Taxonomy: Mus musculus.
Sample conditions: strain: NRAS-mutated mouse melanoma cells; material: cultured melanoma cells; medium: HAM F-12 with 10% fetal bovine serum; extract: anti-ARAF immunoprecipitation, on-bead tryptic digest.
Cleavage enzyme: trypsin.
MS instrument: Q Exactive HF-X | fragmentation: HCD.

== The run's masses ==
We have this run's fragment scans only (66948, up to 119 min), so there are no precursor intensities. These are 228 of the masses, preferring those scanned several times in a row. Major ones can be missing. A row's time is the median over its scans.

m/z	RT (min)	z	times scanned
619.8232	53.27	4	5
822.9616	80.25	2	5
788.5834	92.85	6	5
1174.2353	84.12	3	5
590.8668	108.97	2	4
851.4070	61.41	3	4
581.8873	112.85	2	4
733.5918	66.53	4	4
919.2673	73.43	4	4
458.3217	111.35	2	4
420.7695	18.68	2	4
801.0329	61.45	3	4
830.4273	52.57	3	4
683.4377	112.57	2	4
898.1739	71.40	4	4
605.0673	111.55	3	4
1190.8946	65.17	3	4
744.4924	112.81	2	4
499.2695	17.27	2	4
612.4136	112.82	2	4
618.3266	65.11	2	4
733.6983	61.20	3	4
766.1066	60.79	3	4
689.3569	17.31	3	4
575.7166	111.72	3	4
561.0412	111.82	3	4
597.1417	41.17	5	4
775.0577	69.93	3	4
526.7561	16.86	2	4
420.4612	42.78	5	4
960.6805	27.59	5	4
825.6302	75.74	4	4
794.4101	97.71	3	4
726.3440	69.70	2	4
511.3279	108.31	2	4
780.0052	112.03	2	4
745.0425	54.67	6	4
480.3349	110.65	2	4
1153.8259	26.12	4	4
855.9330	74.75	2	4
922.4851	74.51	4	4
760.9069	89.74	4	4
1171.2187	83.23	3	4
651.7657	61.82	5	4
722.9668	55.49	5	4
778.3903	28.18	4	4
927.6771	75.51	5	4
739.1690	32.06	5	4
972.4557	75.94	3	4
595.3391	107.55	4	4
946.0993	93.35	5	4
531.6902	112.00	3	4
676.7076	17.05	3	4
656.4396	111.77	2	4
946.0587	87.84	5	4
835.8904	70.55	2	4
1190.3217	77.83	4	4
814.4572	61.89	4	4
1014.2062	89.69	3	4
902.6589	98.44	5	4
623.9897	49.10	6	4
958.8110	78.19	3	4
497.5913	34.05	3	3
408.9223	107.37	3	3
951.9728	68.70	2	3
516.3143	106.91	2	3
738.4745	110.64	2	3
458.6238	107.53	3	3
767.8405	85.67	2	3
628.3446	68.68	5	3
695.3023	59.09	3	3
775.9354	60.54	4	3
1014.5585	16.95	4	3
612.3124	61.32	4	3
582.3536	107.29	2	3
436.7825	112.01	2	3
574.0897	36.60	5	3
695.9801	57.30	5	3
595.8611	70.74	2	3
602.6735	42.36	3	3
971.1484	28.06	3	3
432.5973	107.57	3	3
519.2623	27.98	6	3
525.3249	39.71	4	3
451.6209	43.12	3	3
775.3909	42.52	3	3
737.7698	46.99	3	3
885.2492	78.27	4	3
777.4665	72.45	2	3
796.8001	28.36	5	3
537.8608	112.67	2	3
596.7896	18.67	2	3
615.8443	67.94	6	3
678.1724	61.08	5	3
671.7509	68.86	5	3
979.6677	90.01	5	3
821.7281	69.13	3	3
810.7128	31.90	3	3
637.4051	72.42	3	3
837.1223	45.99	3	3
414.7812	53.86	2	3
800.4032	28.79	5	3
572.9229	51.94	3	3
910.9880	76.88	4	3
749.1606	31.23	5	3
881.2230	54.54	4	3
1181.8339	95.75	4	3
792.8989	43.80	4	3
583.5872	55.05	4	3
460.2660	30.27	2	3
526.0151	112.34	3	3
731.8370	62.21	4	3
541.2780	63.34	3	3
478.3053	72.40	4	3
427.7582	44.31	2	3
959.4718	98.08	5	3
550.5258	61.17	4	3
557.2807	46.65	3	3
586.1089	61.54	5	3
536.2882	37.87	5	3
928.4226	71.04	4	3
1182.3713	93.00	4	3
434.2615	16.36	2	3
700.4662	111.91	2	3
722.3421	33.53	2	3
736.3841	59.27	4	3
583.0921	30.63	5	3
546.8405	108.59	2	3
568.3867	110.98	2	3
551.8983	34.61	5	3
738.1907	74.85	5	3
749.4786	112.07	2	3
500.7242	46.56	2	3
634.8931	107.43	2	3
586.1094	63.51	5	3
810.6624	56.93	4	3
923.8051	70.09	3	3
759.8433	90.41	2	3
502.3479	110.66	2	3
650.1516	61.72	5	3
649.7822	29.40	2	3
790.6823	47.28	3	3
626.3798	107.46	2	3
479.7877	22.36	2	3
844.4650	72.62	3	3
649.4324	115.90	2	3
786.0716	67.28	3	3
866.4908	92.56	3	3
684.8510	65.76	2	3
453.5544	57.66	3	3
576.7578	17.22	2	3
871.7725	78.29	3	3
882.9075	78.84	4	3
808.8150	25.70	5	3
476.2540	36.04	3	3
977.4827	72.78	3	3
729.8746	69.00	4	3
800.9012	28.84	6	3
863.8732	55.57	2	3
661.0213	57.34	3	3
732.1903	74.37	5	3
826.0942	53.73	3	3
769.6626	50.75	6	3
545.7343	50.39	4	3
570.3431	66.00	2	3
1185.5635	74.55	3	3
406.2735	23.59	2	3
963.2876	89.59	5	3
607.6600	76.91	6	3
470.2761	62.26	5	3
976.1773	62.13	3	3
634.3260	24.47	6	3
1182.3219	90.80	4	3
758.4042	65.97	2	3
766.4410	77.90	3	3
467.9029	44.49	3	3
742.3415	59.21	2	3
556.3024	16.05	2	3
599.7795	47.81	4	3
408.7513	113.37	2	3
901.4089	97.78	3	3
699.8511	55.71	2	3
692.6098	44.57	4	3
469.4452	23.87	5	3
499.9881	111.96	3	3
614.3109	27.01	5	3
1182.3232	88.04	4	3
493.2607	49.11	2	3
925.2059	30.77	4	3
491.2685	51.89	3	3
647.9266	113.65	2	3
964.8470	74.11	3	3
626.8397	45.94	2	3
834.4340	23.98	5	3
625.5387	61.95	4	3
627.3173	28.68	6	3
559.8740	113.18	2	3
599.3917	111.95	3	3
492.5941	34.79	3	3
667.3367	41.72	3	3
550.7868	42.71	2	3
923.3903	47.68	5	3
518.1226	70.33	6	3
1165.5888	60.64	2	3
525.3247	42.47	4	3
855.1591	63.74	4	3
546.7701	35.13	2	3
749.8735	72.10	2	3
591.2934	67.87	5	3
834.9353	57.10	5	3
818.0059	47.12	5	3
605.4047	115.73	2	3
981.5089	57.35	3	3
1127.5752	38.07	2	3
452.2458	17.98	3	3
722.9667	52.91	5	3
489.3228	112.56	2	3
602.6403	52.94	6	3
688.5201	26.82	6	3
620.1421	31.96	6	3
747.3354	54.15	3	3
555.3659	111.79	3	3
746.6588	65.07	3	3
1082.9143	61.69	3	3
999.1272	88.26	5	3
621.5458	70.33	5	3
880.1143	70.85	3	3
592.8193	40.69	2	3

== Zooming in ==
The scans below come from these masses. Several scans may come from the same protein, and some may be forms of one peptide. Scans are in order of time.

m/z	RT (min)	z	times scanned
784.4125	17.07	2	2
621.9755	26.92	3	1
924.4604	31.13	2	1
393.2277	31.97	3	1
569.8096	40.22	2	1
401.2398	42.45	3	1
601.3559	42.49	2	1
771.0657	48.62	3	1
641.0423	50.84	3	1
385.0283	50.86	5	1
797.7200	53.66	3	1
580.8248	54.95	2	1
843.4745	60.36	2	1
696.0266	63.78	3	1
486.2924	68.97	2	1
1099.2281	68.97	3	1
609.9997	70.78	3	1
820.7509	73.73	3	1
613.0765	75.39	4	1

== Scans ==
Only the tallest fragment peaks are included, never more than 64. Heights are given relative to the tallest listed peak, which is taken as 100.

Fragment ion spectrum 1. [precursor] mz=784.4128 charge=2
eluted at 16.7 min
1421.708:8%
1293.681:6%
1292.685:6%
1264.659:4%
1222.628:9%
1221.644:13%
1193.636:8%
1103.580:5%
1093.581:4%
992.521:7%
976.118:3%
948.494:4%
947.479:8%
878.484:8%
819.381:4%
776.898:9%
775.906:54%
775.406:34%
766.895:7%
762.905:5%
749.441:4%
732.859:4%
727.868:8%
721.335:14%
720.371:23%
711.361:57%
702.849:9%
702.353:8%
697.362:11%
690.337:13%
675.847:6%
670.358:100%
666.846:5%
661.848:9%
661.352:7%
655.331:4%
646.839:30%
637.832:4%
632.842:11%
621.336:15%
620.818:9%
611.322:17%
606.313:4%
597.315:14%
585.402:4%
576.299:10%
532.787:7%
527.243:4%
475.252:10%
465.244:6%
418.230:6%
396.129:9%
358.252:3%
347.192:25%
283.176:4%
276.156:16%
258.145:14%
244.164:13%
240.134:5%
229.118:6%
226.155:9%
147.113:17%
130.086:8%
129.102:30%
Top hit: IDVHRKENTGAAEK
Est. probability: 0.99
Peak identities: y1 = 147.113, y2 = 276.156, y3 = 347.192, y4 = 418.230, y5 = 475.252, y6 = 576.299, y7 = 690.337, y8 = 819.381, y9 = 947.479, y10 = 1103.580, y11++ = 620.818, y12++ = 670.358, y13++ = 727.868, b2 = 229.118, b4 = 465.244, b6 = 749.441, b7 = 878.484, b8 = 992.521, b9 = 1093.581, b11 = 1221.644, b11++ = 611.322, b12 = 1292.685, b12++ = 646.839, b13 = 1421.708, b13++ = 711.361, y1-H2O = 129.102, y1-NH3 = 130.086, y2-H2O = 258.145, y11-H2O = 1222.628, y12-H2O++ = 661.352, y12-NH3++ = 661.848, b12-H2O++ = 637.832, b13-H2O++ = 702.353, b13-NH3++ = 702.849, a11 = 1193.636, p-H2O++ = 775.406, p-NH3++ = 775.906, b12 M+1 = 1293.681

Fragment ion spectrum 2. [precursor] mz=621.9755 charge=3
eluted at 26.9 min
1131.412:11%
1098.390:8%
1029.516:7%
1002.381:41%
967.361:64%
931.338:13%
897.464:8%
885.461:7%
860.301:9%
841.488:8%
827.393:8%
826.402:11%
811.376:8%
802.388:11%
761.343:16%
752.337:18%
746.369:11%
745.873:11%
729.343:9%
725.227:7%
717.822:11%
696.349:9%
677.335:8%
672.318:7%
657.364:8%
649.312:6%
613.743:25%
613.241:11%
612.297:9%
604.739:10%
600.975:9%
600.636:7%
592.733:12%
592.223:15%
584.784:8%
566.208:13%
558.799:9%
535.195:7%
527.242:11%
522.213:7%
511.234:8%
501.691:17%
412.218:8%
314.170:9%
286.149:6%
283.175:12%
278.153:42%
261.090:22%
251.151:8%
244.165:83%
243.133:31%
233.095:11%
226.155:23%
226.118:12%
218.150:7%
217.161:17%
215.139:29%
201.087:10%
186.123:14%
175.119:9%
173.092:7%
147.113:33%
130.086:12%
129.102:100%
Top hit: MELHGKPM[Oxidation]EVEHSVPK
Est. probability: 0.99
Peak identities: y1 = 147.113, y2 = 244.165, y13++ = 745.873, b2 = 261.090, b4 = 511.234, b6 = 696.349, b10++ = 584.784, b12++ = 717.822, b13++ = 761.343, y1-H2O = 129.102, y1-NH3 = 130.086, y2-H2O = 226.155, b13-H2O++ = 752.337, a2 = 233.095, internal GKP = 283.175, y13++ M+1 = 746.369

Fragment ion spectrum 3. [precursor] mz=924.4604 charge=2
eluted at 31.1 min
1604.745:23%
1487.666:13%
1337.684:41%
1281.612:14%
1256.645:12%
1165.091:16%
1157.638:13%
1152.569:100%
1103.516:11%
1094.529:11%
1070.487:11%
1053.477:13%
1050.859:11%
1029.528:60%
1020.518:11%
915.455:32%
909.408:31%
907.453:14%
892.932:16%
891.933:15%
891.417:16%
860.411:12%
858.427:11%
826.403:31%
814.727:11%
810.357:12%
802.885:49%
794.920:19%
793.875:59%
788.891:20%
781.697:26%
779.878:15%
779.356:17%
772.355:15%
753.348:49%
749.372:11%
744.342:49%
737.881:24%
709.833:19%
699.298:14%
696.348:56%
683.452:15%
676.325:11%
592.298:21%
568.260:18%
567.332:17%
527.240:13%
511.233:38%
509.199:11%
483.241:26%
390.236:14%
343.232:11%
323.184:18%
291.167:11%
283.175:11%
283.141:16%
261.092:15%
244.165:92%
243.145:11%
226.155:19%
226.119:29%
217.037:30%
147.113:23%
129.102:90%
Compared with scan 2, this peptide measures about 16.00 Da lighter. The peaks in common include scan 2's b2, b4, b6, y1 and y2. Shifted by that mass, divided by the ion's charge: that scan's b12++ to 709.833, b13++ to 753.348, y13++ to 737.881.
Top hit: MELHGKPMEVEHSVPK
Est. probability: 0.99
Peak identities: y1 = 147.113, y2 = 244.165, y3 = 343.232, y5 = 567.332, y12 = 1337.684, y13++ = 737.881, b2 = 261.092, b4 = 511.233, b5 = 568.260, b6 = 696.348, b9 = 1053.477, b9++ = 527.240, b10 = 1152.569, b11 = 1281.612, b12++ = 709.833, b13++ = 753.348, b14 = 1604.745, b14++ = 802.885, y1-H2O = 129.102, y2-H2O = 226.155, y8-NH3 = 907.453, b13-H2O = 1487.666, b13-H2O++ = 744.342, b14-H2O++ = 793.875, a4 = 483.241, p-H2O++ = 915.455, internal GKP = 283.175, internal HGK = 323.184

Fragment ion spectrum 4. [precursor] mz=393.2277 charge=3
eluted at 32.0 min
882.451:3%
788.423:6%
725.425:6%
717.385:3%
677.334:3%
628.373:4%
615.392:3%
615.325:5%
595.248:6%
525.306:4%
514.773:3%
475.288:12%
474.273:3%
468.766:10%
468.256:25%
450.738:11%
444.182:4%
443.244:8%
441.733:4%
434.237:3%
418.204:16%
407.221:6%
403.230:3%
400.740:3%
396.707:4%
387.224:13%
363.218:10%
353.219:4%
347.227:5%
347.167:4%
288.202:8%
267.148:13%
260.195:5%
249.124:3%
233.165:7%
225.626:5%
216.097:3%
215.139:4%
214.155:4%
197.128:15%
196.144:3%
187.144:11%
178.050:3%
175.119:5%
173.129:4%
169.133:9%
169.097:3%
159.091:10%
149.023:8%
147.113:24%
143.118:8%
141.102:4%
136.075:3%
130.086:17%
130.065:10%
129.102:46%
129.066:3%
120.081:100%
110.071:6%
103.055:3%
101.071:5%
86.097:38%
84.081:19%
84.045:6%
Top hit: QLSRFAGASIK
Est. probability: 0.99
Peak identities: y1 = 147.113, y2 = 260.195, y3 = 347.227, y5 = 475.288, y9++ = 468.766, y10++ = 525.306, y1-H2O = 129.102, y1-NH3 = 130.086, b4-NH3 = 468.256, b5-NH3 = 615.325, b8-H2O++ = 407.221, b9-H2O++ = 450.738, a1 = 101.071, a2 = 214.155, p-H2O+++ = 387.224, internal AG = 129.066, internal GAS = 216.097, Q-NH3 immonium = 84.045, K-NH3 immonium = 84.081, L/I immonium = 86.097, F immonium = 120.081

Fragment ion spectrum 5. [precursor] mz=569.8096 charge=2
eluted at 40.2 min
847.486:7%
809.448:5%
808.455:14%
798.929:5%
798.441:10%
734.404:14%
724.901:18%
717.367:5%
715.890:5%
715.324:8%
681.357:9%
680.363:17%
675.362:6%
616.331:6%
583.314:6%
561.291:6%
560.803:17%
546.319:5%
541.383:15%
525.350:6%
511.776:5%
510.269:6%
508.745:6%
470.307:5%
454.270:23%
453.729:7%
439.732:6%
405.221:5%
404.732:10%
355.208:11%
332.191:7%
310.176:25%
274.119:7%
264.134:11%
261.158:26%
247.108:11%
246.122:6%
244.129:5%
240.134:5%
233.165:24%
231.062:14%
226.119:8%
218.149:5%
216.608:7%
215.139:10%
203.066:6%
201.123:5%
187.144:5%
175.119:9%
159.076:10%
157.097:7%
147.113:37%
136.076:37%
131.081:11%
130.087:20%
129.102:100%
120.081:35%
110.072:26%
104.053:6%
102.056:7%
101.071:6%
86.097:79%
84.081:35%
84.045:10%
Top hit: QYLSTTLANK
Est. probability: 0.99
Peak identities: y1 = 147.113, y2 = 261.158, y3 = 332.191, y5 = 546.319, y7 = 734.404, y8 = 847.486, b3 = 405.221, y1-H2O = 129.102, y1-NH3 = 130.087, y2-NH3 = 244.129, y7-NH3 = 717.367, b2-H2O = 274.119, a1 = 101.071, a2 = 264.134, p-H2O++ = 560.803, p-NH3++ = 561.291, Q-NH3 immonium = 84.045, K-NH3 immonium = 84.081, L/I immonium = 86.097, Y immonium = 136.076

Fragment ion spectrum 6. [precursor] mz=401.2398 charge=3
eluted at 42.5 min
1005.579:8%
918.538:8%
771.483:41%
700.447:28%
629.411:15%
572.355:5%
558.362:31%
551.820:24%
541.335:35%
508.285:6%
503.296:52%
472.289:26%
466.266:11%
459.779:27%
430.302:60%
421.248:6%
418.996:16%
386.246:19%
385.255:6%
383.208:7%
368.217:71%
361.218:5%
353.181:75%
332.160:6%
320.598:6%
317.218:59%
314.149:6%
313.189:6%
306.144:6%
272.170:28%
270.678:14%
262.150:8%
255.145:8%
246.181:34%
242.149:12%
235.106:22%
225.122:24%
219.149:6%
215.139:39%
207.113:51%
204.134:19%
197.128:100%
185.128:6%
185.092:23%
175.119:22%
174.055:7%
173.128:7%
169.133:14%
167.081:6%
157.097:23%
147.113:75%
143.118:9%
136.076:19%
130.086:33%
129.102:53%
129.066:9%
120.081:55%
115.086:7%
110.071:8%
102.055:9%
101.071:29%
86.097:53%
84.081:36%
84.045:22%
Top hit: VPSFAAGRVIGK
Est. probability: 0.99
Peak identities: y1 = 147.113, y2 = 204.134, y3 = 317.218, y6 = 629.411, y7 = 700.447, y8 = 771.483, y8++ = 386.246, y9++ = 459.779, y10 = 1005.579, y10++ = 503.296, y11++ = 551.820, y11+++ = 368.217, b2 = 197.128, y1-H2O = 129.102, y1-NH3 = 130.086, a2 = 169.133, internal AG-CO = 101.071, internal AG = 129.066, internal PS-CO = 157.097, internal PS-H2O = 167.081, internal PS = 185.092, internal SF-CO = 207.113, internal SF = 235.106, internal SFA = 306.144, internal PSF-H2O = 314.149, internal PSF = 332.160, K-NH3 immonium = 84.081, L/I immonium = 86.097, F immonium = 120.081

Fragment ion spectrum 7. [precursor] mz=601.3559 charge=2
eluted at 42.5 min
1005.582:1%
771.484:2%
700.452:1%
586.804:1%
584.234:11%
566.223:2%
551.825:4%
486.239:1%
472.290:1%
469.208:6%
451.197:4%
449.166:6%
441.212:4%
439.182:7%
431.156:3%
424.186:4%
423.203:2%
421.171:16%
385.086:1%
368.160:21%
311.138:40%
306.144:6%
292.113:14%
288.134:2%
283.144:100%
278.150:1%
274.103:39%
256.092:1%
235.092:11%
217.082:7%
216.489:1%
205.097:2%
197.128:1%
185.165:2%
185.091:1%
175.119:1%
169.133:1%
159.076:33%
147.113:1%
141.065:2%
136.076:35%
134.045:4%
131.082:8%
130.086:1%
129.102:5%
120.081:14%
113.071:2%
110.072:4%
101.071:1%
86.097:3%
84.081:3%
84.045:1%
Same neutral mass as scan 6, at another charge and at about the same time. Recurring here: that scan's b2, y1, y7, y8, y10 and y11++.
Top hit: VPSFAAGRVIGK
Est. probability: 0.90
Peak identities: y1 = 147.113, y7 = 700.452, y8 = 771.484, y10 = 1005.582, y11++ = 551.825, b2 = 197.128, y1-H2O = 129.102, y1-NH3 = 130.086, a2 = 169.133, K-NH3 immonium = 84.081, L/I immonium = 86.097, F immonium = 120.081

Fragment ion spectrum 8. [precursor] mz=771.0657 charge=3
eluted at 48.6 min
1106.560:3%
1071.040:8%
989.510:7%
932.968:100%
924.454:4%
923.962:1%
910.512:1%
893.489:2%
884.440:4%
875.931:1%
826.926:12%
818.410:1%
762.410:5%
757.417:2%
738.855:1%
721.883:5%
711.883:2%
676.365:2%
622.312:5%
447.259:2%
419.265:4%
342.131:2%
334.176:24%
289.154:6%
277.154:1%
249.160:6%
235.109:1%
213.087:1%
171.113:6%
Top hit: VAYIPDETAAQQNPSPQLRGR
Est. probability: 0.99
Peak identities: y12++ = 676.365, y13++ = 711.883, y14++ = 762.410, y15++ = 826.926, y16++ = 884.440, y17++ = 932.968, y18++ = 989.510, y19++ = 1071.040, y20++ = 1106.560, b2 = 171.113, b3 = 334.176, b4 = 447.259, y8-NH3 = 893.489, y15-NH3++ = 818.410, y16-NH3++ = 875.931, y17-H2O++ = 923.962, y17-NH3++ = 924.454, a4 = 419.265, internal PD = 213.087, internal AY = 235.109, internal YI-CO = 249.160, internal YI = 277.154, internal PDE = 342.131

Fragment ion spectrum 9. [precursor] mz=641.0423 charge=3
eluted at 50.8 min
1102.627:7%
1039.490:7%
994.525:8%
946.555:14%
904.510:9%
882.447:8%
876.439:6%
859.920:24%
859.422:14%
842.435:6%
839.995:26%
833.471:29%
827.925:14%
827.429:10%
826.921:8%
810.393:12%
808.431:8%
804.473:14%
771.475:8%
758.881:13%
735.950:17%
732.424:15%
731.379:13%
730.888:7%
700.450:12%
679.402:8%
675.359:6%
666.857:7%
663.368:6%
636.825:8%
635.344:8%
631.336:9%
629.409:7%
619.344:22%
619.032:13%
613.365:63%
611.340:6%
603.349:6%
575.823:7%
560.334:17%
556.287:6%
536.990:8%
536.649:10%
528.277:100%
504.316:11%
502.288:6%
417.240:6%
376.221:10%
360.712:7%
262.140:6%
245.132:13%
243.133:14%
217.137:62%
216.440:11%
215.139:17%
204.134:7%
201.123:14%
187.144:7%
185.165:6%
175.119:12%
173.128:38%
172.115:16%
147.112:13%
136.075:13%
Relative to scan 6, the neutral mass is about 719.41 Da heavier. The peaks in common include scan 6's y1, y2, y6, y7 and y8.
Top hit: LEAHIRVPSFAAGRVIGK
Est. probability: 0.99
Peak identities: y1 = 147.112, y2 = 204.134, y6 = 629.409, y7 = 700.450, y8 = 771.475, y11 = 1102.627, y13++ = 679.402, y14++ = 735.950, y15++ = 804.473, y16++ = 839.995, y16+++ = 560.334, y17++ = 904.510, y17+++ = 603.349, b2 = 243.133, b6++ = 360.712, b9++ = 502.288, b10++ = 575.823, b11++ = 611.340, b13++ = 675.359, b13-NH3++ = 666.857, a2 = 215.139

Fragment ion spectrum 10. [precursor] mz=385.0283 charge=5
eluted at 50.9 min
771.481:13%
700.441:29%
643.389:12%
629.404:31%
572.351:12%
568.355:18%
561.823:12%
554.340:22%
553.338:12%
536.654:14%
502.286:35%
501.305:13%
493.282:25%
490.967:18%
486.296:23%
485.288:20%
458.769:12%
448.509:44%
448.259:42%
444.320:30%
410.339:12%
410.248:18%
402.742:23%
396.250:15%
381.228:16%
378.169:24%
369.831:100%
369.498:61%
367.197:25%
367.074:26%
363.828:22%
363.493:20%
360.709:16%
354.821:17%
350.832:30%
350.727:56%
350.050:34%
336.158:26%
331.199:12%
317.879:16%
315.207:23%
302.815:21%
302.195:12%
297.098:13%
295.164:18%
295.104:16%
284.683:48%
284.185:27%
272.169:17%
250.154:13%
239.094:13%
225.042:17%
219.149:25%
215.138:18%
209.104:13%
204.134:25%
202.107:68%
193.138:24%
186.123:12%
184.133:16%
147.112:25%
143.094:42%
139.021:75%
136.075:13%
The same neutral mass as scan 9, at another charge and at about the same time. Shared peaks include that scan's b6++, b9++, y1, y2, y6, y7 and y8.
Top hit: LEAHIRVPSFAAGRVIGK
Est. probability: 0.99
Peak identities: y1 = 147.112, y2 = 204.134, y6 = 629.404, y6++ = 315.207, y7 = 700.441, y7++ = 350.727, y8 = 771.481, y14+++ = 490.967, y15+++ = 536.654, b6++ = 360.709, b7++ = 410.248, b8++ = 458.769, b9++ = 502.286, y2-H2O = 186.123, b9-H2O++ = 493.282, a2 = 215.138

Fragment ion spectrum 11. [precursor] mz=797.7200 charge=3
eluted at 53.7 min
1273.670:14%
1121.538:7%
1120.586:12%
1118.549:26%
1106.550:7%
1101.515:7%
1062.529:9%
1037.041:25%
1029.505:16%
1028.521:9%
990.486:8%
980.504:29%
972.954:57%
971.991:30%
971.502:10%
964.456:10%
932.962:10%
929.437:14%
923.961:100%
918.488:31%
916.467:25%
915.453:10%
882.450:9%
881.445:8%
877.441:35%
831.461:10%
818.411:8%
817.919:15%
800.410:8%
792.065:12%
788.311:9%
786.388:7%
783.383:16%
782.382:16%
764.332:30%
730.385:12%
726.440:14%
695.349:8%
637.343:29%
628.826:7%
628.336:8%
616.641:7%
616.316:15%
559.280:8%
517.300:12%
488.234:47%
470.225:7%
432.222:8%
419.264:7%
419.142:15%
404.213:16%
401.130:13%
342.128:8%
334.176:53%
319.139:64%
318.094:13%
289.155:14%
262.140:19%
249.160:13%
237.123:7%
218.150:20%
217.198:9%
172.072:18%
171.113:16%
Against scan 8, this peptide measures about 79.96 Da heavier. The peaks in common include scan 8's b2 and b3. Moved by the same mass, divided by the ion's charge: that scan's y17++ to 972.954, y18++ to 1029.505.
Top hit: VAYIPDETAAQQNPS[Phospho]PQLRGR
Est. probability: 0.85
Runners-up: anything else (0.15)
Peak identities: y6 = 726.440, y8 = 990.486, y17++ = 972.954, y18++ = 1029.505, b2 = 171.113, b3 = 334.176, y15-H3PO4++ = 817.919, y17-H3PO4++ = 923.961, y18-H3PO4++ = 980.504, internal PDE = 342.128

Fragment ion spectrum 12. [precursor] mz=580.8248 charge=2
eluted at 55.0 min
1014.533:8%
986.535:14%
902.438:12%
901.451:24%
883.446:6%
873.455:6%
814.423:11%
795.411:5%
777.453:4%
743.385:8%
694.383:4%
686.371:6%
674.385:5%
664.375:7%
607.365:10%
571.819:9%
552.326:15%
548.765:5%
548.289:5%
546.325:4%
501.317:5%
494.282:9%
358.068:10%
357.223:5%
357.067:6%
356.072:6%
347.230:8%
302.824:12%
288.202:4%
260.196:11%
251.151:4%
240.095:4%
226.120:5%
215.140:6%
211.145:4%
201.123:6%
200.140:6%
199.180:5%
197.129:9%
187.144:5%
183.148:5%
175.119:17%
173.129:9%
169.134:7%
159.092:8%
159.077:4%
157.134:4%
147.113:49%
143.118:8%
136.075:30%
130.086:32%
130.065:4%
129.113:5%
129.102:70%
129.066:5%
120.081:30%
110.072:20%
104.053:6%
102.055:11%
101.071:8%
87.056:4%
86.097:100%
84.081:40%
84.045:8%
Relative to scan 4, the neutral mass is about 17.03 Da lighter. The peaks in common include scan 4's y1, y2 and y3.
Top hit: [Gln->pyro-Glu]-QLSRFAGASIK
Est. probability: 0.99
Peak identities: y1 = 147.113, y2 = 260.196, y3 = 347.230, y6 = 546.325, b6 = 686.371, b7 = 743.385, b8 = 814.423, b9 = 901.451, b10 = 1014.533, y1-H2O = 129.102, y1-NH3 = 130.086, b9-H2O = 883.446, a1 = 84.045, a2 = 197.129, a9 = 873.455, p-H2O++ = 571.819, internal AG = 129.066, internal AS = 159.077, internal LS-CO = 173.129, internal LS = 201.123, internal LSR = 357.223, K-NH3 immonium = 84.081, L/I immonium = 86.097, Q immonium = 101.071, F immonium = 120.081, R immonium = 129.113

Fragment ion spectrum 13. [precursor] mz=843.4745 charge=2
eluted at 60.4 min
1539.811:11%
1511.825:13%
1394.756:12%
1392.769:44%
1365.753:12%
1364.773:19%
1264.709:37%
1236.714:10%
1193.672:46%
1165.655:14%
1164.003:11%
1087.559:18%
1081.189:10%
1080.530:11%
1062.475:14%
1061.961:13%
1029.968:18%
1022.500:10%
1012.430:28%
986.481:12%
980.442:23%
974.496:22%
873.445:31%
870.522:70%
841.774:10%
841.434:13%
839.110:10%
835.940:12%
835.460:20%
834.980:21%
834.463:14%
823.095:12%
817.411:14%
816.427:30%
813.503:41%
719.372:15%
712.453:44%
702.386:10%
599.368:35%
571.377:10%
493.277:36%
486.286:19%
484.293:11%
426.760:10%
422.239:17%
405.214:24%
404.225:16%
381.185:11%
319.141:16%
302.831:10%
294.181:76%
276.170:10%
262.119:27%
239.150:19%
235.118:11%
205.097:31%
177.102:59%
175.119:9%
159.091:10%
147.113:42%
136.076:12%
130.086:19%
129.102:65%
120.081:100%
Top hit: VRMVIITGPPEAQFK
Est. probability: 0.99
Peak identities: y1 = 147.113, y2 = 294.181, y3 = 422.239, y4 = 493.277, y6 = 719.372, y7 = 816.427, y8 = 873.445, y9 = 974.496, b4 = 486.286, b5 = 599.368, b6 = 712.453, b7 = 813.503, b8 = 870.522, b9++ = 484.293, b11 = 1193.672, b12 = 1264.709, b13 = 1392.769, y1-H2O = 129.102, y1-NH3 = 130.086, y2-H2O = 276.170, y3-NH3 = 405.214, b2-NH3 = 239.150, b8-H2O++ = 426.760, a5 = 571.377, a12 = 1236.714, a13 = 1364.773, p-H2O++ = 834.463, F immonium = 120.081

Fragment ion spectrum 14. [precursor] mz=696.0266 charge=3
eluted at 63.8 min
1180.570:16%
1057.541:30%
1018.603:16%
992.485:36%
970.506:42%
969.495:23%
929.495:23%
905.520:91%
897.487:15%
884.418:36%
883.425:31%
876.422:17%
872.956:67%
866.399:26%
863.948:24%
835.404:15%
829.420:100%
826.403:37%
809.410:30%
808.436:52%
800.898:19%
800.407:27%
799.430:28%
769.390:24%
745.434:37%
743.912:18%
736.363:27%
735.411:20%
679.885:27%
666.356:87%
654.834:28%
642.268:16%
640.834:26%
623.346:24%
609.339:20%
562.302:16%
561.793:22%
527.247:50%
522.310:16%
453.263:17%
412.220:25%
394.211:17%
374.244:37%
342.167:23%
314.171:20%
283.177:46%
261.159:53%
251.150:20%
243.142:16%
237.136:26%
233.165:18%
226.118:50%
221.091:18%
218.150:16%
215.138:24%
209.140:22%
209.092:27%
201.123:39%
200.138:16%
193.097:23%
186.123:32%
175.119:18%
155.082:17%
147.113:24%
Top hit: [Acetyl]-ADLEEQLSDEEKVRIAAK
Est. probability: 0.99
Peak identities: y1 = 147.113, y2 = 218.150, y9++ = 522.310, y11++ = 623.346, y12++ = 679.885, y13++ = 743.912, y14++ = 808.436, y15++ = 872.956, y16++ = 929.495, b3 = 342.167, y2-H2O = 200.138, y2-NH3 = 201.123, y13-NH3++ = 735.411, y14-H2O++ = 799.430, y15-H2O++ = 863.948, a3 = 314.171

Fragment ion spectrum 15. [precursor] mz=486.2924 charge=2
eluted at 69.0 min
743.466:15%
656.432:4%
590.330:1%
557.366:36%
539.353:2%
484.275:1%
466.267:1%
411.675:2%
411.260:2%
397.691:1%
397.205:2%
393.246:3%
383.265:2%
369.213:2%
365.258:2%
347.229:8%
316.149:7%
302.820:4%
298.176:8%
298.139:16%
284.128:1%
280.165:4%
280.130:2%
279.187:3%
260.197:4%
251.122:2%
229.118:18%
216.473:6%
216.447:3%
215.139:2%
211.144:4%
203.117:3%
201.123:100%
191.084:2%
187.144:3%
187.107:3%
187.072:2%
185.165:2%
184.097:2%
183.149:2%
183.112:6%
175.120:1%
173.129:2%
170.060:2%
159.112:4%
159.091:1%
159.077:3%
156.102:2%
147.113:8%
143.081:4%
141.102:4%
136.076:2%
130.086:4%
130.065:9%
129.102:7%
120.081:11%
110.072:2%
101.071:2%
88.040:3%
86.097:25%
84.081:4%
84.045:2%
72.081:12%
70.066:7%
Top hit: DLSVPLSIK
Est. probability: 0.99
Peak identities: y1 = 147.113, y2 = 260.197, y3 = 347.229, y5 = 557.366, y5++ = 279.187, y6 = 656.432, y7 = 743.466, b2 = 229.118, b3 = 316.149, y1-H2O = 129.102, y1-NH3 = 130.086, y5-H2O = 539.353, b3-H2O = 298.139, b4-H2O = 397.205, a1 = 88.040, a2 = 201.123, internal SV-CO = 159.112, internal PL-CO = 183.149, internal SV = 187.107, internal PL = 211.144, internal PLS-H2O = 280.165, internal PLS = 298.176, internal PLSI = 411.260, P immonium = 70.066, V immonium = 72.081, K-NH3 immonium = 84.081, L/I immonium = 86.097

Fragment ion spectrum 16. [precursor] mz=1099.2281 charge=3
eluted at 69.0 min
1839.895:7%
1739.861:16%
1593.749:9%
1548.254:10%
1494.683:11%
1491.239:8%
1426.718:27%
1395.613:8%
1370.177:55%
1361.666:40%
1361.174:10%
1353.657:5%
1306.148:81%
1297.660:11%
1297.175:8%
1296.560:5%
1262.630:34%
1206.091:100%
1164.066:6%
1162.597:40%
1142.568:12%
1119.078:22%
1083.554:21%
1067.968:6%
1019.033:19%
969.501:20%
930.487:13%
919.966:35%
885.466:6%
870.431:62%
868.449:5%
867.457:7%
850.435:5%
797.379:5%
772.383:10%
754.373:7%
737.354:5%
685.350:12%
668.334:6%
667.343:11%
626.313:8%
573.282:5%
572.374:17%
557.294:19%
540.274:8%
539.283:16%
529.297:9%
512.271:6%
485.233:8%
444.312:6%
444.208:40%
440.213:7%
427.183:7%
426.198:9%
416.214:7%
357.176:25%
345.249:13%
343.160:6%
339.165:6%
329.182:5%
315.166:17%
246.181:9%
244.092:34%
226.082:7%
Top hit: TVNELQSLSSAEVVVPRDQTPDENDQVVVK
Est. probability: 0.99
Peak identities: y2 = 246.181, y3 = 345.249, y4 = 444.312, y5 = 572.374, y8 = 930.487, y10 = 1142.568, y15 = 1739.861, y15++ = 870.431, y16++ = 919.966, y17++ = 969.501, y18++ = 1019.033, y19++ = 1083.554, y20++ = 1119.078, y21++ = 1162.597, y22++ = 1206.091, y23++ = 1262.630, y24++ = 1306.148, y25++ = 1370.177, y26++ = 1426.718, y27++ = 1491.239, y28++ = 1548.254, b3 = 315.166, b4 = 444.208, b5 = 557.294, b6 = 685.350, b7 = 772.383, b8 = 885.466, y12-H2O = 1353.657, y24-H2O++ = 1297.175, y24-NH3++ = 1297.660, y25-H2O++ = 1361.174, y25-NH3++ = 1361.666, b4-H2O = 426.198, b4-NH3 = 427.183, b5-H2O = 539.283, b5-NH3 = 540.274, b6-H2O = 667.343, b6-NH3 = 668.334, b7-H2O = 754.373, b8-H2O = 867.457, b8-NH3 = 868.449, a4 = 416.214, a5 = 529.297, internal NE-H2O = 226.082, internal NE = 244.092, internal LQS = 329.182, internal NEL-H2O = 339.165, internal VNE = 343.160, internal NEL = 357.176, internal NELQ = 485.233

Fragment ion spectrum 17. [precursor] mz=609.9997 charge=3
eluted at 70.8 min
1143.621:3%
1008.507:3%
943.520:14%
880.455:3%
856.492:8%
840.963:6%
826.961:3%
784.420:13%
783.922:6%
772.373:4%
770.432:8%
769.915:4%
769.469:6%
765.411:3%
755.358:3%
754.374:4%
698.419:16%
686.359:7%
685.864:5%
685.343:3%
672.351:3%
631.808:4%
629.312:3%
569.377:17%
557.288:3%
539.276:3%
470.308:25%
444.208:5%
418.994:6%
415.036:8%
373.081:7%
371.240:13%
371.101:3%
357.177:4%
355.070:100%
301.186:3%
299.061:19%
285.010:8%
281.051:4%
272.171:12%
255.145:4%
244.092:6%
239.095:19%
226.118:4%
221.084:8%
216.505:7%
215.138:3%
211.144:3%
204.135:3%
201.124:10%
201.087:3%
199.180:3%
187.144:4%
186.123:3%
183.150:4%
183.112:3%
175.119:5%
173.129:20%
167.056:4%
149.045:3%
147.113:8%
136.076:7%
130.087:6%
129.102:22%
Relative to scan 16, this peptide measures about 1467.69 Da lighter. Recurring here: that scan's b4, b5 and b6. Moved by the same mass, divided by the ion's charge: scan 16's y15 to 272.171 (y2 here), y16++ to 186.123 (y3++ here).
Top hit: TVNELQSLSSAEVVVPR
Est. probability: 0.99
Peak identities: y1 = 175.119, y2 = 272.171, y3 = 371.240, y3++ = 186.123, y4 = 470.308, y5 = 569.377, y6 = 698.419, y8 = 856.492, y9 = 943.520, b2 = 201.124, b4 = 444.208, b5 = 557.288, b6 = 685.343, y2-NH3 = 255.145, b2-H2O = 183.112, b5-H2O = 539.276, b7-H2O = 754.374, b7-NH3 = 755.358, a2 = 173.129, internal NEL = 357.177

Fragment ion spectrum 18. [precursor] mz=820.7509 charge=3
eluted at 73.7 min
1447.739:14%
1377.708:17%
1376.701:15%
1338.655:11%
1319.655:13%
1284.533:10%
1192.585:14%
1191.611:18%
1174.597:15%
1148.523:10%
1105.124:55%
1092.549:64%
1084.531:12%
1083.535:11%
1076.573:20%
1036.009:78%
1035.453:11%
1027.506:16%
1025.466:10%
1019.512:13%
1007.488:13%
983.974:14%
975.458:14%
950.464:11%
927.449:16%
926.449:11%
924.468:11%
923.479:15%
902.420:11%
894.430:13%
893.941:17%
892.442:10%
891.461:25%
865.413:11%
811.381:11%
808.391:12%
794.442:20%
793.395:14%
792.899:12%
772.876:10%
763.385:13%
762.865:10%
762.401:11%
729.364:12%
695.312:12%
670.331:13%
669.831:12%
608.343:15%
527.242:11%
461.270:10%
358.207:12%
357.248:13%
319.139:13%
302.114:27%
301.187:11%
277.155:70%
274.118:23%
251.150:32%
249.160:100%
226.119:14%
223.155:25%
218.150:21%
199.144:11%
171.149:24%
Top hit: LYIGNLSDHAGPADLESVFKDAK
Est. probability: 0.99
Peak identities: y2 = 218.150, y4 = 461.270, y5 = 608.343, y7 = 794.442, y8 = 923.479, y13 = 1376.701, y14 = 1447.739, y15++ = 792.899, y17++ = 893.941, y18++ = 950.464, y19++ = 1007.488, y20++ = 1036.009, y21++ = 1092.549, b2 = 277.155, b10 = 1084.531, y20-NH3++ = 1027.506, y21-H2O++ = 1083.535, a2 = 249.160, internal AGP = 226.119, y15++ M+1 = 793.395, y13 M+1 = 1377.708

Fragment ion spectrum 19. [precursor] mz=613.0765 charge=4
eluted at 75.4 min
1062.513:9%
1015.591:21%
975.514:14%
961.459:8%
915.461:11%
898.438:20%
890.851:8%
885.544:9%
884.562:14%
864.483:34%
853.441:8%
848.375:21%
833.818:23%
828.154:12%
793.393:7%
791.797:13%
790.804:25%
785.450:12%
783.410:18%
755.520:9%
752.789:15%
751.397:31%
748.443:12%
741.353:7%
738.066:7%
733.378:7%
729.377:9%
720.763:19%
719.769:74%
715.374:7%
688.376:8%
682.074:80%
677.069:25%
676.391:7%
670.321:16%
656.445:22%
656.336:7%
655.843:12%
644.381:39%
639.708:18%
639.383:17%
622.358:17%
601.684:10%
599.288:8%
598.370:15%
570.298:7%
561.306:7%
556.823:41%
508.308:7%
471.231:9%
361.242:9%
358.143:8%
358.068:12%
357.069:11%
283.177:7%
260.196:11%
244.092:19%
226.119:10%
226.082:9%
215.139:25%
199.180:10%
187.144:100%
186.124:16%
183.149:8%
Top hit: DQARQALDKLNGFQLENFTLK
Est. probability: 0.99
Peak identities: y2 = 260.196, y3 = 361.242, y4 = 508.308, y5 = 622.358, y6 = 751.397, y7 = 864.483, y9++ = 570.298, b2 = 244.092, b4 = 471.231, b5 = 599.288, b6 = 670.321, b7 = 783.410, b8 = 898.438, b12++ = 655.843, b13++ = 729.377, b14++ = 793.393, y6-H2O = 733.378, y8-NH3 = 975.514, b2-H2O = 226.082, b10-H2O++ = 561.306

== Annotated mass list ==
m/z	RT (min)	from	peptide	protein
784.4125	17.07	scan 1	IDVHRKENTGAAEK	Igf2bp3
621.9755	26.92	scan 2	MELHGKPM[Oxidation]EVEHSVPK	Igf2bp3
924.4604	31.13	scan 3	MELHGKPMEVEHSVPK	Igf2bp3
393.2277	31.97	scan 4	QLSRFAGASIK	Igf2bp3
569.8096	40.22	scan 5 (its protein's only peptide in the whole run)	QYLSTTLANK	Mitf (rests on one peptide)
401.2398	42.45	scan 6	VPSFAAGRVIGK	Igf2bp3
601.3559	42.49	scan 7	VPSFAAGRVIGK	Igf2bp3
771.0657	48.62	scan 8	VAYIPDETAAQQNPSPQLRGR	Igf2bp3
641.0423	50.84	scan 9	LEAHIRVPSFAAGRVIGK	Igf2bp3
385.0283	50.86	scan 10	LEAHIRVPSFAAGRVIGK	Igf2bp3
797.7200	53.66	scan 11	VAYIPDETAAQQNPS[Phospho]PQLRGR	Igf2bp3
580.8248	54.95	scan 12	[Gln->pyro-Glu]-QLSRFAGASIK	Igf2bp3
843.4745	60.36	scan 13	VRMVIITGPPEAQFK	Igf2bp3
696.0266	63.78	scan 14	[Acetyl]-ADLEEQLSDEEKVRIAAK	Capza2
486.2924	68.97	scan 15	DLSVPLSIK	Bap1
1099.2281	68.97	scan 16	TVNELQSLSSAEVVVPRDQTPDENDQVVVK	Igf2bp3
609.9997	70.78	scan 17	TVNELQSLSSAEVVVPR	Igf2bp3
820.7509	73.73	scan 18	LYIGNLSDHAGPADLESVFKDAK	Igf2bp3
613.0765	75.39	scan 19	DQARQALDKLNGFQLENFTLK	Igf2bp3

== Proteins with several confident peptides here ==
- Scans 1, 2, 3, 4, 6, 7, 8, 9, 10, 11, 12, 13, 16, 17, 18 and 19: 11 peptides of Insulin-like growth factor 2 mRNA-binding protein 3 (Igf2bp3, Q9CPN8). These scans cover residues 4-26, 61-76, 130-171, 229-242, 430-440, 451-465, 488-505 and 509-538 of its 579 residues.